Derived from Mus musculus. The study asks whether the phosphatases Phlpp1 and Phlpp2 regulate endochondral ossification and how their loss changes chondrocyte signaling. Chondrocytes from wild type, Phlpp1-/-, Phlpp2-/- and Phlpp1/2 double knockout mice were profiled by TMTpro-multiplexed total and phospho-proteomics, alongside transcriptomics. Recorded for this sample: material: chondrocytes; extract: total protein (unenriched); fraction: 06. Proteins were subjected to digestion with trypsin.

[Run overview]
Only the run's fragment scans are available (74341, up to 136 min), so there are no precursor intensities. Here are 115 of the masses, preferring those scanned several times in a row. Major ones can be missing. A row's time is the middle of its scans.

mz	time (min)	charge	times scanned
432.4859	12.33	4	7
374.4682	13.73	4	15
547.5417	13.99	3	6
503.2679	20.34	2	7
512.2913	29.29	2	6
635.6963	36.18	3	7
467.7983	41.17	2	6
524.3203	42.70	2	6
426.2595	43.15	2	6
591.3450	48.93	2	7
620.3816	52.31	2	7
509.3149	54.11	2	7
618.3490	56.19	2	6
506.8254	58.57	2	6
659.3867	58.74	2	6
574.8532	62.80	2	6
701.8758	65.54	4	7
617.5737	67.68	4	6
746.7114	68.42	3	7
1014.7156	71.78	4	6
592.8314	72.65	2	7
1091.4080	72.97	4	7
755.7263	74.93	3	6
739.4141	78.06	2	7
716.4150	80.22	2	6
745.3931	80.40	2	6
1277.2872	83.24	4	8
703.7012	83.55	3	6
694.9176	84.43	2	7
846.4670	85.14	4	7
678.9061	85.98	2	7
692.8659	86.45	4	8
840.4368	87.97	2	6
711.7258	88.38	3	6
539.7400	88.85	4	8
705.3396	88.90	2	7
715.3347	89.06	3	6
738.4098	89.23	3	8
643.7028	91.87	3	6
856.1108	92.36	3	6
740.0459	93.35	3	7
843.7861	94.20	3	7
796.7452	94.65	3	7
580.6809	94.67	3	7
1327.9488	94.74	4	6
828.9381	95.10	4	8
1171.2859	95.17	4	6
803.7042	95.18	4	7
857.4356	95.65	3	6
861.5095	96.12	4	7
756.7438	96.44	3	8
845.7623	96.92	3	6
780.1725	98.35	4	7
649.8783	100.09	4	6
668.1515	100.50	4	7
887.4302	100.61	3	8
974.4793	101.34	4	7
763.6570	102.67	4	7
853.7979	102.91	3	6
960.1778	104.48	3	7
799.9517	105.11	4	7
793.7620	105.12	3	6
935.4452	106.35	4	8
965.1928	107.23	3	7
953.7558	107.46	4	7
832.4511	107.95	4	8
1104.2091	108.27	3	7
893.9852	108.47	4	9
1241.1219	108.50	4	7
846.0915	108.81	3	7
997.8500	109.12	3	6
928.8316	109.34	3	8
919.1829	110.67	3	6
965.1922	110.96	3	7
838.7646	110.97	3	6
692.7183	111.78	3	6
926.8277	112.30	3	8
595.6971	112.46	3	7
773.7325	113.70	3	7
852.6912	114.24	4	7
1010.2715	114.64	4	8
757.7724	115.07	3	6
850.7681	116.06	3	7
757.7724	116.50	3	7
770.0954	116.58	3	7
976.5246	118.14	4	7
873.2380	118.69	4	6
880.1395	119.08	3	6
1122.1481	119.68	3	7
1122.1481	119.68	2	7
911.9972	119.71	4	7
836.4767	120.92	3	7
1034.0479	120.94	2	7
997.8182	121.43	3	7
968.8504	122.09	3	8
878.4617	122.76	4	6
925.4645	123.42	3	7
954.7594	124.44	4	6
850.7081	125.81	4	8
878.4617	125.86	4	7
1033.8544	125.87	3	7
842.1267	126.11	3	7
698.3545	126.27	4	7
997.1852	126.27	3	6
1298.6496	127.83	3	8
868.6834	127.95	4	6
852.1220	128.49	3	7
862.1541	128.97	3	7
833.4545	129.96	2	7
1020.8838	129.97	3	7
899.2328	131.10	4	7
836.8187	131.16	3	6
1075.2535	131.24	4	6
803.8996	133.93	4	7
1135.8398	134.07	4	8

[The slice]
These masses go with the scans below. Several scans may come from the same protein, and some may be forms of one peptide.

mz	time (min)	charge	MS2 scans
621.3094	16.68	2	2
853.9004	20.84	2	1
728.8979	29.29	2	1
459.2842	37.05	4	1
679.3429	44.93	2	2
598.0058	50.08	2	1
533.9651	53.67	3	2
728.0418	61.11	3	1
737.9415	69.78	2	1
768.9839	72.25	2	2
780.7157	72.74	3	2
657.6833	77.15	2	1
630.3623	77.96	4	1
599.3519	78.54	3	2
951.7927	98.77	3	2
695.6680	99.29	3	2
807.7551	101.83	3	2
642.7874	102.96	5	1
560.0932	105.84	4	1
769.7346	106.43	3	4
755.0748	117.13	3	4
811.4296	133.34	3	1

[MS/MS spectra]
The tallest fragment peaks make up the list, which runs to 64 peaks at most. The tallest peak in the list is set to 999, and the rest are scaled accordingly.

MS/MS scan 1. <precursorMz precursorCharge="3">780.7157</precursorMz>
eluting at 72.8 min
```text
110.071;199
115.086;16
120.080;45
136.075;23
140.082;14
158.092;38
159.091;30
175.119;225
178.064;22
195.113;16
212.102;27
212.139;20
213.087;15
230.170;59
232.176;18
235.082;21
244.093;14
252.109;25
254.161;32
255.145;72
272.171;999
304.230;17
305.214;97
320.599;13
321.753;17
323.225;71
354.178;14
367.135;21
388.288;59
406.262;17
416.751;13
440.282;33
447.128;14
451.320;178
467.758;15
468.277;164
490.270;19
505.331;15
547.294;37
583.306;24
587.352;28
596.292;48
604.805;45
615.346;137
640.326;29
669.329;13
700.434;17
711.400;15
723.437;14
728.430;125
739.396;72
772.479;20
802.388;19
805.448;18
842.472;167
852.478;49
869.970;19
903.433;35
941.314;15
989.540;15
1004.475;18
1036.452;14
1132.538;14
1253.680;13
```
Peaks accounted for: 272.171 y2 | 175.119 y1 | 110.071 imm. H | 842.472 b4 | 468.277 b1 | 615.346 b2 | 728.430 b3 | 305.214 whole tag | 255.145 y2-17 | 596.292 b7-17^2 | 120.080 imm. F | 604.805 b7^2 | 158.092 y1-17 | 547.294 b6^2 | 903.433 y7 | 440.282 a1 | 254.161 y2-18 | 159.091 imm. W | 587.352 a2 | 252.109 NH internal | 136.075 imm. Y | 367.135 HND internal | 802.388 y6 | 490.270 b5^2 | 1004.475 y8 | 700.434 a3 | 213.087 DP internal | 1132.538 y9 | 244.093 DQ internal
Interpretation: [TMTpro]-YFLNHNDQTTTWQDPR 99%
Source protein: Transcriptional coactivator YAP1 (Yap1, P46938)

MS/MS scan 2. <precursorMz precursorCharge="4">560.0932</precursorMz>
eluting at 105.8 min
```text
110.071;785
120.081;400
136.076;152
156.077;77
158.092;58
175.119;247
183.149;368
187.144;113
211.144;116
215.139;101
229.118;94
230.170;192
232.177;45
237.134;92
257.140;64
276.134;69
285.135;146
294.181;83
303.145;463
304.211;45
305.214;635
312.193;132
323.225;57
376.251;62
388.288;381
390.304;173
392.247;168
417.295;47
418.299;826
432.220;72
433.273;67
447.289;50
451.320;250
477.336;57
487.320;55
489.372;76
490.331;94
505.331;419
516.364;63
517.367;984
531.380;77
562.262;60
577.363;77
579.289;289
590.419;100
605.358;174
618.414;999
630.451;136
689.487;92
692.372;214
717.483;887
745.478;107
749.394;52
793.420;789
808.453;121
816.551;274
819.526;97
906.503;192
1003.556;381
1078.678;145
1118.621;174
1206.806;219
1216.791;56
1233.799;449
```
Peaks accounted for: 517.367 b2 | 717.483 a4 | 418.299 b1 | 793.420 y6 | 305.214 whole tag | 120.081 imm. F | 1003.556 y8 | 579.289 y4 | 175.119 y1 | 692.372 y5 | 906.503 y7 | 605.358 N[Deamidated]GK[TMTpro] internal | 390.304 a1 | 630.451 b3 | 312.193 PIT internal | 745.478 b4 | 294.181 PIT-18 internal | 489.372 a2 | 432.220 y3 | 562.262 y4-17 | 158.092 y1-17 | 1216.791 b6-18
Interpretation: [TMTpro]-LVIN[Deamidated]GK[TMTpro]PITIFQER 99%
Source protein: Glyceraldehyde-3-phosphate dehydrogenase (Gapdh, P16858)

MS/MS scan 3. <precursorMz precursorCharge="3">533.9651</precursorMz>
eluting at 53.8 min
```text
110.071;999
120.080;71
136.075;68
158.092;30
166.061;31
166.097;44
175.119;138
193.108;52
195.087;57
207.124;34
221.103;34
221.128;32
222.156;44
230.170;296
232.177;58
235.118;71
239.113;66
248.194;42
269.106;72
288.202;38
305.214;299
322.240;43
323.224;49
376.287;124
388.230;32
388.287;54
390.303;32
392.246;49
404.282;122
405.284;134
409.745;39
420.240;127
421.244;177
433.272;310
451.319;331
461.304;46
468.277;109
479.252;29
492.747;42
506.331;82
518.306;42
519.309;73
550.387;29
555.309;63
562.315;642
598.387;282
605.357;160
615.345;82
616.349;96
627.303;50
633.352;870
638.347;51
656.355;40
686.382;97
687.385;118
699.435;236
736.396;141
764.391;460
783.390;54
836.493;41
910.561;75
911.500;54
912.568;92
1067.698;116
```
Peaks accounted for: 110.071 imm. H | 633.352 b3 | 562.315 b2 | 764.391 b4 | 451.319 y1 | 433.272 b1 | 305.214 whole tag | 598.387 y2 | 699.435 y3 | 605.357 a3 | 736.396 a4 | 615.345 b3-18 | 269.106 MH internal | 120.080 imm. F | 239.113 HT internal | 492.747 b6-18^2 | 836.493 y4 | 409.745 y4-18^2 | 221.103 HT-18 internal
Interpretation: [TMTpro]-QEAMHTFK[TMTpro] 99%
Source protein: Inositol 1,4,5-trisphosphate-gated calcium channel ITPR3 (Itpr3, P70227)

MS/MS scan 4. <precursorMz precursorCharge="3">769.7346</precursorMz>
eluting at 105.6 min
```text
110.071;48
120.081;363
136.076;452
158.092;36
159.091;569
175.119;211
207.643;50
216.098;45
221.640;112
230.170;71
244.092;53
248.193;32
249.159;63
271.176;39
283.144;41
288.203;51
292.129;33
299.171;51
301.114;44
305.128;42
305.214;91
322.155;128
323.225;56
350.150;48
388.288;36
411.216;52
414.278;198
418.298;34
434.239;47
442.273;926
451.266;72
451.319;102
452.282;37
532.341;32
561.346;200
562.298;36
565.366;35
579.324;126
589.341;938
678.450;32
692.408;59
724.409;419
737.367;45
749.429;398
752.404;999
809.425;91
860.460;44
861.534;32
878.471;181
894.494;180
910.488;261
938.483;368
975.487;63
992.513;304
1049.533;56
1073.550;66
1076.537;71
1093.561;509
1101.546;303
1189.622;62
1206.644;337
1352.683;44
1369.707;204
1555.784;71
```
Peaks accounted for: 752.404 b3 | 589.341 b2 | 442.273 b1 | 159.091 imm. W | 1093.561 y9 | 136.076 imm. Y | 724.409 a3 | 749.429 y6 | 938.483 b4 | 120.081 imm. F | 1206.644 y10 | 992.513 y8 | 1101.546 b5 | 910.488 a4 | 175.119 y1 | 1369.707 y11 | 561.346 a2 | 414.278 a1 | 878.471 y7 | 322.155 YW-28 internal | 579.324 y4 | 221.640 b1^2 | 305.214 whole tag | 451.266 y3 | 1076.537 y9-17 | 1555.784 y12 | 1073.550 a5 | 975.487 y8-17 | 1189.622 y10-17 | 692.408 y5 | 244.092 NE internal | 299.171 GIQ internal | 288.203 y2 | 350.150 YW internal | 110.071 imm. H | 434.239 y3-17 | 216.098 TN internal | 301.114 NEG internal | 1352.683 y11-17 | 860.460 y7-18 | 271.176 y2-17 | 158.092 y1-17 | 562.298 y4-17 | 292.129 QY internal
Interpretation: [TMTpro]-HFYWYLTNEGIQYLR 99%
Source protein: Small ribosomal subunit protein eS10 (Rps10, P63325)

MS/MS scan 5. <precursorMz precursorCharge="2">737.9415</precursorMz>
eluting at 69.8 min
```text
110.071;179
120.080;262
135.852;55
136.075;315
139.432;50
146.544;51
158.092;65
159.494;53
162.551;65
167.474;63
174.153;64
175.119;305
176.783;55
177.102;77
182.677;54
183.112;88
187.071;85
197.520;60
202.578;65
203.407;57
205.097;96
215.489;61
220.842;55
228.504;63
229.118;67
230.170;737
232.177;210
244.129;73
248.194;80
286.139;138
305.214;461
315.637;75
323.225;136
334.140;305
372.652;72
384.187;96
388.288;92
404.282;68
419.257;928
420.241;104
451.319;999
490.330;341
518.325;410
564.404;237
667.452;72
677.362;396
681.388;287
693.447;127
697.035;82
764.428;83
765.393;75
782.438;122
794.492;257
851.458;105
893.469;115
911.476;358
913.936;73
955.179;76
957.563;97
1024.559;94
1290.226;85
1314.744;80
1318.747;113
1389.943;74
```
Peaks accounted for: 451.319 y1 | 419.257 b1 | 305.214 whole tag | 518.325 b2 | 911.476 b5 | 490.330 a2 | 136.075 imm. Y | 681.388 b3 | 794.492 y4 | 564.404 y2 | 693.447 y3 | 782.438 b4 | 893.469 b5-18 | 957.563 y5 | 1024.559 b6 | 764.428 b4-18
Interpretation: [TMTpro]-NVYTEIK[TMTpro] 99%
Source protein: Inositol 1,4,5-trisphosphate-gated calcium channel ITPR3 (Itpr3, P70227) (or a close relative)

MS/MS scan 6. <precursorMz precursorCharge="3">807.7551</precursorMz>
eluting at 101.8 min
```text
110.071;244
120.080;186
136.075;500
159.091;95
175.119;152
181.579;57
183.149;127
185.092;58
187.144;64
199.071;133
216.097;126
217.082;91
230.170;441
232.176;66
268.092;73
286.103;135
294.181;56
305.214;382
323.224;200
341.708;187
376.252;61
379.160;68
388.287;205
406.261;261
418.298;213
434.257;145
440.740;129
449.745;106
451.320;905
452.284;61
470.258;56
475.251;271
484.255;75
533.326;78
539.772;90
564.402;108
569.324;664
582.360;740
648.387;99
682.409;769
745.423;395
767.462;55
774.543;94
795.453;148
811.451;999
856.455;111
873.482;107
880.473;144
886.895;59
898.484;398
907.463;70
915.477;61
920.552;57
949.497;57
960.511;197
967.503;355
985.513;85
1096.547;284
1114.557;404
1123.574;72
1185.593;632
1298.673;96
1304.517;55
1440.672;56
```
Peaks accounted for: 811.451 b4 | 451.320 y1 | 682.409 b3 | 582.360 y2 | 569.324 b2 | 1185.593 b8 | 136.075 imm. Y | 1114.557 b7 | 898.484 b5 | 745.423 y3 | 305.214 whole tag | 967.503 b6-18 | 1096.547 b7-18 | 406.261 b1 | 960.511 y5 | 880.473 b5-18 | 199.071 ES-18 internal | 216.097 SQ internal | 856.455 y4-17 | 873.482 y4 | 1298.673 b9 | 217.082 ES internal | 985.513 b6 | 1123.574 y6 | 379.160 YSQ internal
Interpretation: [TMTpro]-TYLESSEALYSQYMK[TMTpro] 99%
Source protein: KIF-binding protein (Kifbp, Q6ZPU9)

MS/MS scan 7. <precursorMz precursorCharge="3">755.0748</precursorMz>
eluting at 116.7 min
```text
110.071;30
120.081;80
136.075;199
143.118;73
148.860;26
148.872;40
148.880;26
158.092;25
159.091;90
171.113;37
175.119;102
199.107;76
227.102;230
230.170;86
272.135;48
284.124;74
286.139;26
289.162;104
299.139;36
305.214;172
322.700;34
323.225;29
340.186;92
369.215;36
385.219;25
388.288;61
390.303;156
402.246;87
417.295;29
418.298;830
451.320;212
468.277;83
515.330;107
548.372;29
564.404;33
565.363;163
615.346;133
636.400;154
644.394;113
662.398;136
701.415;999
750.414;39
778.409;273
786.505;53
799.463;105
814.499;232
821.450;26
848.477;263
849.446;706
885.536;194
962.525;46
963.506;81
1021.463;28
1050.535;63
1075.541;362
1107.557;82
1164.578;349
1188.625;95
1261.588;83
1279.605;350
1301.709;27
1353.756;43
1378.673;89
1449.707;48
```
Peaks accounted for: 701.415 b4 | 418.298 b1 | 1279.605 y11 | 1164.578 y10 | 848.477 y6 | 814.499 b5 | 227.102 PE internal | 885.536 b6 | 305.214 whole tag | 390.303 a1 | 662.398 y5 | 644.394 b3 | 515.330 y4 | 289.162 y2 | 175.119 y1 | 159.091 imm. W | 1378.673 y12 | 402.246 y3 | 1261.588 y11-18 | 1107.557 y9 | 963.506 y7 | 120.081 imm. F | 199.107 PE-28 internal | 284.124 PEG internal | 143.118 GI-28 internal | 1050.535 y8 | 786.505 a5 | 272.135 y2-17 | 1449.707 y13 | 171.113 GI internal | 286.139 AVD internal | 385.219 y3-17 | 158.092 y1-17
Interpretation: [TMTpro]-IPEGIAVDGGSDWFLLNR 99%
Source protein: Xylosyltransferase 1 (Xylt1, Q811B1)

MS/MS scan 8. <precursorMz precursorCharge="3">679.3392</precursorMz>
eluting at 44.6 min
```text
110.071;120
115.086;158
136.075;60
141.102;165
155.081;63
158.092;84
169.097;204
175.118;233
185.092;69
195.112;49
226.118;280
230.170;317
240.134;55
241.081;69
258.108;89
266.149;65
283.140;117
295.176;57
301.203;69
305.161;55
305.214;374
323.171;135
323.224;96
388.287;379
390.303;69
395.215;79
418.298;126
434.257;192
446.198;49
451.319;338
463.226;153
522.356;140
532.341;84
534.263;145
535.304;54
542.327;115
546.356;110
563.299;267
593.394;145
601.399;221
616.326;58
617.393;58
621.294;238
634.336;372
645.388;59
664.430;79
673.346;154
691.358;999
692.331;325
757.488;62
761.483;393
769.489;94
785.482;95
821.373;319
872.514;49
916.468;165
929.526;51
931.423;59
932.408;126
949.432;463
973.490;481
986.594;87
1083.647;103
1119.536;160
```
Peaks accounted for: 691.358 b4 | 973.490 b7 | 949.432 y10 | 305.214 whole tag | 634.336 b3 | 692.331 y8 | 821.373 y9 | 226.118 PQ internal | 563.299 b2 | 621.294 y7 | 175.118 y1 | 434.257 b1 | 916.468 b6 | 1119.536 y12 | 673.346 b4-18 | 463.226 y5 | 534.263 y6 | 932.408 y10-17 | 283.140 GPQ internal | 258.108 QE internal | 158.092 y1-17 | 155.081 GP internal | 931.423 y10-18 | 616.326 b3-18 | 535.304 a2 | 446.198 y5-17
Interpretation: [TMTpro]-EEAGPQGIQEASAGSGSR as its M+1 isotope 99%
Source protein: Coiled-coil domain-containing protein 8 homolog (Ccdc8, D3YZV8)

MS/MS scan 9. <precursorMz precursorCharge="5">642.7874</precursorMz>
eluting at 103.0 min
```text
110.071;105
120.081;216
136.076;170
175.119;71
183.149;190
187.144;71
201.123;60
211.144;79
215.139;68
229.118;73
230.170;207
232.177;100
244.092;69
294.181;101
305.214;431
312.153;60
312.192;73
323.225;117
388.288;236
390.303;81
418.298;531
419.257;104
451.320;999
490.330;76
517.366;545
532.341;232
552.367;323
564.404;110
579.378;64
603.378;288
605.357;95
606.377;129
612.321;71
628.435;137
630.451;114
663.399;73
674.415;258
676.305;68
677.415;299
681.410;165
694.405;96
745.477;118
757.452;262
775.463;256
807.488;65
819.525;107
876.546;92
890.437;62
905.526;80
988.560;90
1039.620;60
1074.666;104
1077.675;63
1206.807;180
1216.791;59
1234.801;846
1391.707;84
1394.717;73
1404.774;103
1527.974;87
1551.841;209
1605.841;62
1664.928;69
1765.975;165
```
Against scan 2, this peptide measures about 972.56 Da heavier. The peaks in common include that scan's b1, b2, b3 and b4. Shifted by that mass: scan 2's y3 to 1404.774 (y9 here), y4 to 1551.841 (y10 here), y5 to 1664.928 (y11 here), y6 to 1765.975 (y12 here).
Peaks accounted for: 451.320 y1 | 1234.801 b6 | 517.366 b2 | 418.298 b1 | 305.214 whole tag | 120.081 imm. F | 1551.841 y10 | 183.149 PI-28 internal | 1206.807 a6 | 1765.975 y12 | 745.477 b4 | 630.451 b3 | 564.404 y2 | 1404.774 y9 | 294.181 PIT-18 internal | 605.357 N[Deamidated]GK[TMTpro] internal | 876.546 y5 | 988.560 y14^2 | 1527.974 b9-18 | 390.303 a1 | 211.144 PI internal | 490.330 GK[TMTpro] internal | 312.192 PIT internal | 229.118 IN[Deamidated] internal | 187.144 IT-28 internal | 1664.928 y11 | 215.139 IT internal | 201.123 IN[Deamidated]-28 internal | 1216.791 b6-18
Interpretation: [TMTpro]-LVIN[Deamidated]GK[TMTpro]PITIFQERDPTNIK[TMTpro] 99%
Source protein: Glyceraldehyde-3-phosphate dehydrogenase (Gapdh, P16858)

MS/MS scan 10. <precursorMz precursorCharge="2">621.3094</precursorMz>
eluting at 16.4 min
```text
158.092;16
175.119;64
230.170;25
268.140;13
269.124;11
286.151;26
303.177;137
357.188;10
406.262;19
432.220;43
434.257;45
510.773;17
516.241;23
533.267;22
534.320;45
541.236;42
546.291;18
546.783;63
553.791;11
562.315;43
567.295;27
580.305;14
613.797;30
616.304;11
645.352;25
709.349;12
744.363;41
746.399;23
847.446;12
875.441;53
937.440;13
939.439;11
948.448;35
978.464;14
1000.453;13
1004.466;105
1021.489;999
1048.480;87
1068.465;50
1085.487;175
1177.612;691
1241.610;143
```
Peaks accounted for: 1241.610 parent | 303.177 y2 | 175.119 y1 | 875.441 b5-64 | 534.320 a2 | 434.257 b1 | 562.315 b2 | 432.220 y3 | 744.363 y6-64 | 286.151 y2-17 | 645.352 b3-64 | 746.399 b4-64 | 516.241 y4-17 | 533.267 y4 | 406.262 a1 | 158.092 y1-17 | 709.349 b3 | 939.439 b5 | 616.304 y5-64
Interpretation: [TMTpro]-EQM[Oxidation]TEQR 99%
Source protein: Inositol 1,4,5-trisphosphate-gated calcium channel ITPR3 (Itpr3, P70227) (or a close relative)

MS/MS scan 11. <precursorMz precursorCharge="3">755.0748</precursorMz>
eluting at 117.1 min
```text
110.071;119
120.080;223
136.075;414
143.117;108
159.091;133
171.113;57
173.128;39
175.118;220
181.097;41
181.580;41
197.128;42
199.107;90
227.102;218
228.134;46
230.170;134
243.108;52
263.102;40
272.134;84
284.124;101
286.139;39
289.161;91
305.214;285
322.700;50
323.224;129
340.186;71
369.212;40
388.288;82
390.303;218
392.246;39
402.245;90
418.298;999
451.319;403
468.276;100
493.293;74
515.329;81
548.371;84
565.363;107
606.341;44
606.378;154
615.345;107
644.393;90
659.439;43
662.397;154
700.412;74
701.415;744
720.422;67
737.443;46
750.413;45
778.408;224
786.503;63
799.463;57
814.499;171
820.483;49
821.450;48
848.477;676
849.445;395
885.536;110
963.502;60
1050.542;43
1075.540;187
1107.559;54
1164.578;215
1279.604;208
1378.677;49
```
The same precursor as scan 7 and at about the same time. Recurring here: scan 7's y5, y6, y7, y8, y9, y10, y11 and y12.
Peaks accounted for: 418.298 b1 | 701.415 b4 | 848.477 y6 | 305.214 whole tag | 120.080 imm. F | 175.118 y1 | 227.102 PE internal | 390.303 a1 | 1164.578 y10 | 1279.604 y11 | 814.499 b5 | 662.397 y5 | 159.091 imm. W | 885.536 b6 | 143.117 GI-28 internal | 284.124 PEG internal | 289.161 y2 | 402.245 y3 | 199.107 PE-28 internal | 644.393 b3 | 272.134 y2-17 | 515.329 y4 | 786.503 a5 | 963.502 y7 | 171.113 GI internal | 1107.559 y9 | 1378.677 y12 | 228.134 LN internal | 1050.542 y8 | 286.139 AVD internal
Interpretation: [TMTpro]-IPEGIAVDGGSDWFLLNR 99%
Source protein: Xylosyltransferase 1 (Xylt1, Q811B1)

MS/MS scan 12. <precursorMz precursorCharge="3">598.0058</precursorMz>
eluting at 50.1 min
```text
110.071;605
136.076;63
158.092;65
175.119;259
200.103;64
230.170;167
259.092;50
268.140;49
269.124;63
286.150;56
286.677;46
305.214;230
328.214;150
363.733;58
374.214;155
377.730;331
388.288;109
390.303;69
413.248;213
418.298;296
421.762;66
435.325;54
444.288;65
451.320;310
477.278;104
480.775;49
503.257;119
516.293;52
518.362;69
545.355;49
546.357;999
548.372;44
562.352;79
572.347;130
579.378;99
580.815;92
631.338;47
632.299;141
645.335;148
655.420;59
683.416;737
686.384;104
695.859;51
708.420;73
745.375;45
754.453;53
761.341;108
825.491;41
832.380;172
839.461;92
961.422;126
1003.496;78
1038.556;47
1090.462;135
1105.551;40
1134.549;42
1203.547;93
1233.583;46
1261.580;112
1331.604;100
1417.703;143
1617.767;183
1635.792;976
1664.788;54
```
Peaks accounted for: 546.357 b2 | 683.416 b3 | 110.071 imm. H | 377.730 b4^2 | 451.320 y1 | 418.298 b1 | 305.214 whole tag | 413.248 b5^2 | 477.278 b6^2 | 579.378 y2 | 839.461 y4 | 562.352 y2-17 | 708.420 y3 | 390.303 a1 | 518.362 a2 | 200.103 AQ internal | 655.420 a3 | 754.453 b4 | 1038.556 y6 | 825.491 b5
Interpretation: [TMTpro]-LQHAAQMEQK[TMTpro] 99%
Source protein: Inositol 1,4,5-trisphosphate-gated calcium channel ITPR3 (Itpr3, P70227)
Likely interfering peptide: [TMTpro]-RQLEEAEEEAQR, 3+, precursor 597.98. Ions: 175.119 y1 | 374.214 y3 | 503.257 y4 | 632.299 y5 | 761.341 y6 | 832.380 y7 | 961.422 y8 | 1090.462 y9 | 1203.547 y10 | 1331.604 y11

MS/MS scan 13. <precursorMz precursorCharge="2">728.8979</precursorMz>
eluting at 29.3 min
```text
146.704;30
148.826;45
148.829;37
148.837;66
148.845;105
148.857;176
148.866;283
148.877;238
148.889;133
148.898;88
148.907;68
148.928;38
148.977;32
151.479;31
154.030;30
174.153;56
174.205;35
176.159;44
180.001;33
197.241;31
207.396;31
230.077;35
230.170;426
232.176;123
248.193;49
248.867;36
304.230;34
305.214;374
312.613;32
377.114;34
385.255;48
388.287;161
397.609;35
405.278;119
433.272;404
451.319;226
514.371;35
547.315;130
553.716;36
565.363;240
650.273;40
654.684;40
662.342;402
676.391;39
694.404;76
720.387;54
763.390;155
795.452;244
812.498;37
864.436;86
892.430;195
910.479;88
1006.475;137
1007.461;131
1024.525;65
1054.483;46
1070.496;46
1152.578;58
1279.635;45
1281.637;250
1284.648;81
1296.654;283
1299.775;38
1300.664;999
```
Peaks accounted for: 433.272 b1 | 662.342 b3 | 305.214 whole tag | 795.452 y4 | 565.363 y2 | 451.319 y1 | 892.430 b5 | 763.390 b4 | 1006.475 b6 | 547.315 b2 | 405.278 a1 | 910.479 y5 | 864.436 a5 | 694.404 y3 | 1024.525 y6 | 720.387 parent-17^2 | 676.391 y3-18
Interpretation: [TMTpro]-QNDTENK[TMTpro] 99%
Source protein: Inositol 1,4,5-trisphosphate-gated calcium channel ITPR3 (Itpr3, P70227)

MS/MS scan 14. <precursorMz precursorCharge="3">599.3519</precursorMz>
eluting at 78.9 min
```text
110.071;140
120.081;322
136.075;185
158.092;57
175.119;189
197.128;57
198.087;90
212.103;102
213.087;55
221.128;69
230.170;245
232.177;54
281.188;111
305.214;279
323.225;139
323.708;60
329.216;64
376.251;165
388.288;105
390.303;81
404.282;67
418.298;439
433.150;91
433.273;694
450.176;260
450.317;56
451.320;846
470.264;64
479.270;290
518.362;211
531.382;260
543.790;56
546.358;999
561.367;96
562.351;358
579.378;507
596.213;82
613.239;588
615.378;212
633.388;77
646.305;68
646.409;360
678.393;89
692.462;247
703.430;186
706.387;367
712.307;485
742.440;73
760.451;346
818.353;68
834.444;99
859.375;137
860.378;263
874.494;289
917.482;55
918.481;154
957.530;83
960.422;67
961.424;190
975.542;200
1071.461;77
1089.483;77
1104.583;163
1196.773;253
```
Peaks accounted for: 451.320 y1 | 579.378 y2 | 418.298 b1 | 646.409 b3 | 562.351 y2-17 | 760.451 b5 | 874.494 b6 | 305.214 whole tag | 531.382 b2 | 692.462 y3 | 975.542 b7 | 703.430 b4 | 1104.583 b8 | 561.367 y2-18 | 957.530 b7-18 | 390.303 a1 | 742.440 b5-18
Interpretation: [TMTpro]-LLDGGNTEIQK[TMTpro] 99%
Source protein: Inositol 1,4,5-trisphosphate-gated calcium channel ITPR3 (Itpr3, P70227)

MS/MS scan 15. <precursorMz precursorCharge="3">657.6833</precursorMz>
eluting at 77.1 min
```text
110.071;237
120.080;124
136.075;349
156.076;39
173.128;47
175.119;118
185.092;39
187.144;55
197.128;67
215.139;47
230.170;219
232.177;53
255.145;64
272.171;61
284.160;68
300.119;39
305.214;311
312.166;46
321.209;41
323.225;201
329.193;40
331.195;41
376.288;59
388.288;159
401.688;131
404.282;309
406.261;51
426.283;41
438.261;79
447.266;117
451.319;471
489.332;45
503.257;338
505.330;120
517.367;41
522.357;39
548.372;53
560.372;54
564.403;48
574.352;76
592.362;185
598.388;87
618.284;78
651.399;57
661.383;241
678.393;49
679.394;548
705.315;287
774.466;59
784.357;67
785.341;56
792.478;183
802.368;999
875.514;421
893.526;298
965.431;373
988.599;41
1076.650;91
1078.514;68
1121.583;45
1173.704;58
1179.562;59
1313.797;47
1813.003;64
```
Peaks accounted for: 802.368 y8 | 679.394 b4 | 875.514 b6-18 | 965.431 y9 | 136.075 imm. Y | 503.257 y5 | 305.214 whole tag | 404.282 b1 | 893.526 b6 | 705.315 y7 | 661.383 b4-18 | 592.362 b3 | 792.478 b5 | 401.688 y8^2 | 505.330 b2 | 175.119 y1 | 618.284 y6 | 574.352 b3-18 | 1078.514 y10 | 784.357 y8-18 | 197.128 IT-18 internal | 255.145 y2-17 | 272.171 y2 | 376.288 a1 | 774.466 b5-18 | 1179.562 y11 | 651.399 a4 | 785.341 y8-17 | 187.144 IT-28 internal | 215.139 IT internal | 312.166 y3-17 | 988.599 b7-18 | 329.193 y3 | 300.119 PSD internal | 185.092 PS internal
Interpretation: [TMTpro]-VTSSITIYPSDSSGPR 99%
Source protein: Leucine zipper protein 1 (Luzp1, Q8R4U7)

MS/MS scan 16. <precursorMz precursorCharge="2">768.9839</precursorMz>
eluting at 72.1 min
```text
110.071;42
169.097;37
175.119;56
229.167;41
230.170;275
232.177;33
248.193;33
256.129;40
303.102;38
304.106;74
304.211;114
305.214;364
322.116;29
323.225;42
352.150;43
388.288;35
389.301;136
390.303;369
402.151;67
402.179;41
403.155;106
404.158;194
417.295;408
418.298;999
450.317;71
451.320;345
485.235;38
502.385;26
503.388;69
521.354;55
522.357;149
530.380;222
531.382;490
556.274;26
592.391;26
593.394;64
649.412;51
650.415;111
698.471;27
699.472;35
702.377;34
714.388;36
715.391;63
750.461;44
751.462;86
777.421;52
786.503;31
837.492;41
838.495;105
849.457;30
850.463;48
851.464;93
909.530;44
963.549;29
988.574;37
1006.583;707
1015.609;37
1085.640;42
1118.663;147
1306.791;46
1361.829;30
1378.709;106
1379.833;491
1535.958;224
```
Peaks accounted for: 418.298 b1 | 1006.583 y8 | 531.382 b2 | 390.303 a1 | 305.214 whole tag | 451.320 y1 | 522.357 y2 | 650.415 y4 | 838.495 y6 | 751.462 y5 | 503.388 a2 | 593.394 y3 | 909.530 y7 | 256.129 PAS internal | 485.235 PASTGA internal | 988.574 y8-18 | 1015.609 b8 | 169.097 PA internal | 699.472 b4 | 786.503 b5
Interpretation: [TMTpro]-IIPASTGAAK[TMTpro] 99%
Source protein: Glyceraldehyde-3-phosphate dehydrogenase (Gapdh, P16858)

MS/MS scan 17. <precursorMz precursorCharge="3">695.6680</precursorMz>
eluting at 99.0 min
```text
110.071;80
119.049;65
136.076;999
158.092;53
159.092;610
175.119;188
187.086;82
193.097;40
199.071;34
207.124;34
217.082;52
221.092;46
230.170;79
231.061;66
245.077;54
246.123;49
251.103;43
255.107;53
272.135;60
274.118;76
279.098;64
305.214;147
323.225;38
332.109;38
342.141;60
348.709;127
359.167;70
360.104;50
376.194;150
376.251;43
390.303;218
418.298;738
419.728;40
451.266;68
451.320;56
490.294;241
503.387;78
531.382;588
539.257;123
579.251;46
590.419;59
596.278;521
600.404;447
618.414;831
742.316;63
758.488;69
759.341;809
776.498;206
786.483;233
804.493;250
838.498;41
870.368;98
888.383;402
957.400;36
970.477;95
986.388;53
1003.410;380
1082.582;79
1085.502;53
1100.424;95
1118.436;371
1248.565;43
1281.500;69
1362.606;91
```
Peaks accounted for: 136.076 imm. Y | 618.414 b3 | 759.341 y6 | 418.298 b1 | 159.092 imm. W | 531.382 b2 | 596.278 y5 | 600.404 b3-18 | 888.383 y7 | 1003.410 y8 | 1118.436 y9 | 804.493 b4 | 786.483 b4-18 | 390.303 a1 | 776.498 a4 | 175.119 y1 | 376.194 y3 | 305.214 whole tag | 539.257 y4 | 870.368 y7-18 | 1100.424 y9-18 | 1082.582 b6 | 503.387 a2 | 274.118 SW internal | 359.167 y3-17 | 1281.500 y10 | 231.061 DN[Deamidated] internal | 279.098 YD internal | 742.316 y6-17 | 272.135 y2-17 | 590.419 a3 | 245.077 N[Deamidated]E internal | 986.388 y8-17 | 158.092 y1-17 | 217.082 N[Deamidated]E-28 internal | 360.104 DN[Deamidated]E internal | 246.123 SW-28 internal | 579.251 y5-17 | 221.092 YG internal | 251.103 YS internal | 193.097 YG-28 internal
Interpretation: [TMTpro]-LISWYDN[Deamidated]EYGYSNR 99%
Source protein: Glyceraldehyde-3-phosphate dehydrogenase (Gapdh, P16858)

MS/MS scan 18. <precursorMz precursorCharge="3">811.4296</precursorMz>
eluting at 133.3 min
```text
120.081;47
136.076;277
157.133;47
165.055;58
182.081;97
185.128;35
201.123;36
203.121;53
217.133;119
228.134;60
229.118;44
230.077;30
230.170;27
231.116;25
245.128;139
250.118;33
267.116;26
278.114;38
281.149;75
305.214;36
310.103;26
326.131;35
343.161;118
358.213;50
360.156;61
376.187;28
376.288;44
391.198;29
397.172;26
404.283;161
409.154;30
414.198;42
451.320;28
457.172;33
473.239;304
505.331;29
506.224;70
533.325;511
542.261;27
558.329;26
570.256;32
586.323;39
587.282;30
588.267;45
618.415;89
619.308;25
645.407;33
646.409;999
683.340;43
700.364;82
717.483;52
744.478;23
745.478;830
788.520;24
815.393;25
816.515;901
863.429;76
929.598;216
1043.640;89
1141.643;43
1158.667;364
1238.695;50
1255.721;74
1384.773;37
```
Peaks accounted for: 646.409 b3 | 816.515 b5 | 745.478 b4 | 533.325 b2 | 1158.667 b8 | 473.239 DPFI internal | 136.076 imm. Y | 929.598 b6 | 404.283 b1 | 245.128 PF internal | 217.133 PF-28 internal | 343.161 IND internal | 182.081 y1 | 618.415 a3 | 1043.640 b7 | 700.364 PFIDLN internal | 281.149 y2 | 1255.721 b9 | 506.224 DLNY internal | 360.156 DPF internal | 228.134 IN internal | 203.121 MV-28 internal | 717.483 a4 | 1238.695 b9-17 | 358.213 PFI internal | 157.133 AI-28 internal | 120.081 imm. F | 229.118 ID internal | 376.288 a1 | 1141.643 b8-17 | 414.198 AIND internal | 586.323 PFIDL internal | 278.114 NY internal | 1384.773 b10-18 | 305.214 whole tag | 201.123 ID-28 internal | 185.128 AI internal | 250.118 NY-28 internal | 230.077 ND internal | 409.154 NYM internal | 505.331 a2 | 391.198 LNY internal | 376.187 FID internal | 231.116 MV internal | 788.520 a5
Interpretation: [TMTpro]-VEIVAINDPFIDLNYMVY 99%
Source protein: Glyceraldehyde-3-phosphate dehydrogenase (Gapdh, P16858)

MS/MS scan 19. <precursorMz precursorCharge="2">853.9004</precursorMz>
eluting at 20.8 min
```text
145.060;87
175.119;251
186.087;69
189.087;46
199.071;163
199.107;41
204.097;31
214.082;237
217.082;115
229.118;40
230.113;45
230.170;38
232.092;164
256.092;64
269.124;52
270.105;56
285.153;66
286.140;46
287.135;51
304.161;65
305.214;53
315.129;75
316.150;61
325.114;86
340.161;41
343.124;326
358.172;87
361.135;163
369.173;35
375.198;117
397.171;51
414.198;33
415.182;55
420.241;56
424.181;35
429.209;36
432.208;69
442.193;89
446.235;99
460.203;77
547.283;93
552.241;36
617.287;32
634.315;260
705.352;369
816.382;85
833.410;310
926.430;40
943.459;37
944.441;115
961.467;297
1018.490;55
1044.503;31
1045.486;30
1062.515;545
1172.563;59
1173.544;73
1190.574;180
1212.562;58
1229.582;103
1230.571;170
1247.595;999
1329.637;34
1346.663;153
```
Peaks accounted for: 1247.595 y12 | 1062.515 y10 | 705.352 y7 | 343.124 b4-18 | 833.410 y8 | 961.467 y9 | 634.315 y6 | 175.119 y1 | 214.082 b3-18 | 1190.574 y11 | 1230.571 y12-17 | 232.092 b3 | 199.071 SE-18 internal | 361.135 b4 | 1346.663 y13 | 375.198 y3 | 217.082 SE internal | 944.441 y9-17 | 1229.582 y12-18 | 446.235 y4 | 547.283 y5 | 442.193 b5-18 | 145.060 b2 | 358.172 y3-17 | 816.382 y8-17 | 460.203 b5 | 1173.544 y11-17 | 186.087 GQ internal | 432.208 a5 | 285.153 VGQ internal | 304.161 y2 | 316.150 SEV internal | 1172.563 y11-18 | 287.135 y2-17 | 286.140 EVG internal | 189.087 ST internal | 230.113 QT internal | 229.118 EV internal | 943.459 y9-18 | 429.209 y4-17 | 1329.637 y13-17 | 414.198 EVGQ internal | 617.287 y6-17 | 204.097 a3 | 1044.503 y10-18 | 1045.486 y10-17
Interpretation: SGSEVGQTQQASTAAER 99%
Source protein: Coiled-coil domain-containing protein 8 homolog (Ccdc8, D3YZV8)

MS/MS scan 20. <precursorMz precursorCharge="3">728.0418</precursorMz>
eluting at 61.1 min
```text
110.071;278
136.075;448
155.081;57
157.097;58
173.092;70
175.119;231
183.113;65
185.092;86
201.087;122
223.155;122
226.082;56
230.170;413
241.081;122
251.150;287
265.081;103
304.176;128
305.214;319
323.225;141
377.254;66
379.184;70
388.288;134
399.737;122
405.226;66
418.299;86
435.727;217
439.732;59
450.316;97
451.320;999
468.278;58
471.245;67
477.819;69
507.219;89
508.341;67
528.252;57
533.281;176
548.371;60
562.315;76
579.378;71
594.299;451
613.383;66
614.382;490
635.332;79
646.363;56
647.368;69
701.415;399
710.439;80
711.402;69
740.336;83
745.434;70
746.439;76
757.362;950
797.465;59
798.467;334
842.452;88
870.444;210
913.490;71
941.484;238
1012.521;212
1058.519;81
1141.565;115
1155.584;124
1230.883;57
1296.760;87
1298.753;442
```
Peaks accounted for: 451.320 y1 | 757.362 b7 | 614.382 y2 | 594.299 b6 | 136.075 imm. Y | 701.415 y3 | 798.467 y4 | 305.214 whole tag | 251.150 b2 | 110.071 imm. H | 941.484 b9 | 435.727 b8^2 | 1012.521 b10 | 870.444 b8 | 304.176 b3-18 | 223.155 a2 | 399.737 y4^2 | 201.087 AE internal | 1141.565 b11 | 842.452 a8 | 185.092 PS internal | 740.336 b7-17 | 913.490 a9 | 379.184 b7^2 | 173.092 AT internal | 471.245 b9^2 | 405.226 b4-18 | 157.097 PS-28 internal | 155.081 AT-18 internal
Interpretation: HLATGNYLAAEENPSYK[TMTpro] 99%
Source protein: Inositol 1,4,5-trisphosphate-gated calcium channel ITPR3 (Itpr3, P70227)

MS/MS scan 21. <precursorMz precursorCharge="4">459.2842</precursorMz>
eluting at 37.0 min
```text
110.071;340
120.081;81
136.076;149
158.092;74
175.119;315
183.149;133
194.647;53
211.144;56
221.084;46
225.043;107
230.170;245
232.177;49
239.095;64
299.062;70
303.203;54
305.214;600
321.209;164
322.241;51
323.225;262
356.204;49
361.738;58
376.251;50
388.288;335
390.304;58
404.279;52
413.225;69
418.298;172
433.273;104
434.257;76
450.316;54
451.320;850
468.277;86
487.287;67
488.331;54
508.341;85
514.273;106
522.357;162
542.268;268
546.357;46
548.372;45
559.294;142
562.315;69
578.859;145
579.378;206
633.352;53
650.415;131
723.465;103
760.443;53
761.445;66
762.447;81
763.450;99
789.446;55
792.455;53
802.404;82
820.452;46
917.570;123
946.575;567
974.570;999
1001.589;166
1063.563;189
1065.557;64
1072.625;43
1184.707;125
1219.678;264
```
Peaks accounted for: 974.570 b6 | 451.320 y1 | 305.214 whole tag | 946.575 a6 | 542.268 b5 | 579.378 y3 | 522.357 y2 | 650.415 y4 | 1184.707 b8 | 514.273 a5 | 413.225 b4 | 356.204 b3
Interpretation: RAQGEK[TMTpro]PLAGAK[TMTpro] 99%
Source protein: Putative adenosylhomocysteinase 3 (Ahcyl2, Q68FL4) (or a close relative)

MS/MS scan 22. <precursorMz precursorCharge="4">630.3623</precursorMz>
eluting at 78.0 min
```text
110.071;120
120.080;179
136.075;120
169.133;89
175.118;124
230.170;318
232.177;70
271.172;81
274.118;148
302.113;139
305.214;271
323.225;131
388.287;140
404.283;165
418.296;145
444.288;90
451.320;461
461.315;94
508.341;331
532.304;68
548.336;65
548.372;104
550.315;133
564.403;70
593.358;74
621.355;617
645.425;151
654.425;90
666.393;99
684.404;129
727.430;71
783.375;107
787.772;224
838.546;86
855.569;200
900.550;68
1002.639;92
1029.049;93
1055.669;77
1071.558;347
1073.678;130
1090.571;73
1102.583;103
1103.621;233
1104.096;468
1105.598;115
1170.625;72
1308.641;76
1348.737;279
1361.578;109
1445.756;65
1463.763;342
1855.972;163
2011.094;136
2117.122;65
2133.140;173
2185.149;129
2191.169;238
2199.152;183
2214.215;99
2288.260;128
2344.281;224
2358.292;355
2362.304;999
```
Peaks accounted for: 451.320 y1 | 1463.763 b10 | 508.341 y2 | 1348.737 b9 | 305.214 whole tag | 855.569 b5 | 120.080 imm. F | 2011.094 b12 | 1073.678 b7 | 461.315 b1 | 1002.639 b6 | 654.425 b3-17 | 838.546 b5-17 | 271.172 b2-17^2 | 1055.669 y4 | 1445.756 y7
Interpretation: [TMTpro]-RPLLAFAC[Carbamidomethyl]DDK[TMTpro]DGK[TMTpro] 99%
Source protein: THO complex subunit 3 (Thoc3, Q8VE80)

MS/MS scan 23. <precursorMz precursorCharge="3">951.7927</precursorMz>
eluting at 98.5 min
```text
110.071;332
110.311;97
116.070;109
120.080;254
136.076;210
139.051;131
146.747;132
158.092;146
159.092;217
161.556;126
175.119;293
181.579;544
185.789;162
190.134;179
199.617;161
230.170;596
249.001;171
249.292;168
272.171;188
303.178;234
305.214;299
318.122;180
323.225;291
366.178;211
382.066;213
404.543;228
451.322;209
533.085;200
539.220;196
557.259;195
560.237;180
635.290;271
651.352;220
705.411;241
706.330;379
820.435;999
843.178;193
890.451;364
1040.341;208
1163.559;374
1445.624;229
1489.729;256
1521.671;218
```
Peaks accounted for: 820.435 b5 | 706.330 y6 | 1163.559 y10 | 890.451 y8 | 305.214 whole tag | 175.119 y1 | 635.290 y5 | 705.411 b4 | 1521.671 y13 | 159.092 imm. W | 318.122 y2-17 | 158.092 y1-17
Interpretation: [TMTpro]-GELTDPTGSGLDQDWSAIAATQC[Carbamidomethyl]R 90%
Source protein: Inositol 1,4,5-trisphosphate-gated calcium channel ITPR3 (Itpr3, P70227)

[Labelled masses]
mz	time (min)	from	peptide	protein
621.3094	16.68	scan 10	[TMTpro]-EQM[Oxidation]TEQR	Itpr3 (or a close relative)
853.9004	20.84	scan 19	SGSEVGQTQQASTAAER	Ccdc8
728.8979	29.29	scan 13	[TMTpro]-QNDTENK[TMTpro]	Itpr3
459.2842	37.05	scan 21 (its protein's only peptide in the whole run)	RAQGEK[TMTpro]PLAGAK[TMTpro]	Ahcyl2 (or a close relative) (rests on one peptide)
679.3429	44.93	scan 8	[TMTpro]-EEAGPQGIQEASAGSGSR as its M+1 isotope	Ccdc8
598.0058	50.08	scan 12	[TMTpro]-LQHAAQMEQK[TMTpro]	Itpr3
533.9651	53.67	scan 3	[TMTpro]-QEAMHTFK[TMTpro]	Itpr3
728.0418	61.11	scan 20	HLATGNYLAAEENPSYK[TMTpro]	Itpr3
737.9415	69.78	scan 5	[TMTpro]-NVYTEIK[TMTpro]	Itpr3 (or a close relative)
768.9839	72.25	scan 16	[TMTpro]-IIPASTGAAK[TMTpro]	Gapdh
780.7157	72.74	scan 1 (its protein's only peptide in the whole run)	[TMTpro]-YFLNHNDQTTTWQDPR	Yap1 (rests on one peptide)
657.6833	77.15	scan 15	[TMTpro]-VTSSITIYPSDSSGPR	Luzp1
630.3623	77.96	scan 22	[TMTpro]-RPLLAFAC[Carbamidomethyl]DDK[TMTpro]DGK[TMTpro]	Thoc3
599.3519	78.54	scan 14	[TMTpro]-LLDGGNTEIQK[TMTpro]	Itpr3
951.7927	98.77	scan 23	[TMTpro]-GELTDPTGSGLDQDWSAIAATQC[Carbamidomethyl]R	Itpr3
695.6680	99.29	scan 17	[TMTpro]-LISWYDN[Deamidated]EYGYSNR	Gapdh
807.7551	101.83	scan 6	[TMTpro]-TYLESSEALYSQYMK[TMTpro]	Kifbp
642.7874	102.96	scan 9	[TMTpro]-LVIN[Deamidated]GK[TMTpro]PITIFQERDPTNIK[TMTpro]	Gapdh
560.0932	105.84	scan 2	[TMTpro]-LVIN[Deamidated]GK[TMTpro]PITIFQER	Gapdh
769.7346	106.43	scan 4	[TMTpro]-HFYWYLTNEGIQYLR	Rps10
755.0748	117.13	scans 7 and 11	[TMTpro]-IPEGIAVDGGSDWFLLNR	Xylt1
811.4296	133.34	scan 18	[TMTpro]-VEIVAINDPFIDLNYMVY	Gapdh

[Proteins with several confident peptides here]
- Scans 2, 9, 16, 17 and 18: 5 peptides of Glyceraldehyde-3-phosphate dehydrogenase (Gapdh, P16858). These scans cover residues 26-43, 65-84, 204-213 and 308-321 of its 333 residues.
- Scans 3, 5, 10, 12, 13, 14, 20 and 23: 8 peptides of Inositol 1,4,5-trisphosphate-gated calcium channel ITPR3 (Itpr3, P70227). These scans cover residues 93-109, 308-324, 1086-1093, 1380-1386, 1704-1727, 1760-1770 and 2647-2653 of its 2670 residues. 2 of the peptides could also come from a close relative.
- Scans 8 and 19: 2 peptides of Coiled-coil domain-containing protein 8 homolog (Ccdc8, D3YZV8). These scans cover residues 216-232 and 600-617 of its 685 residues.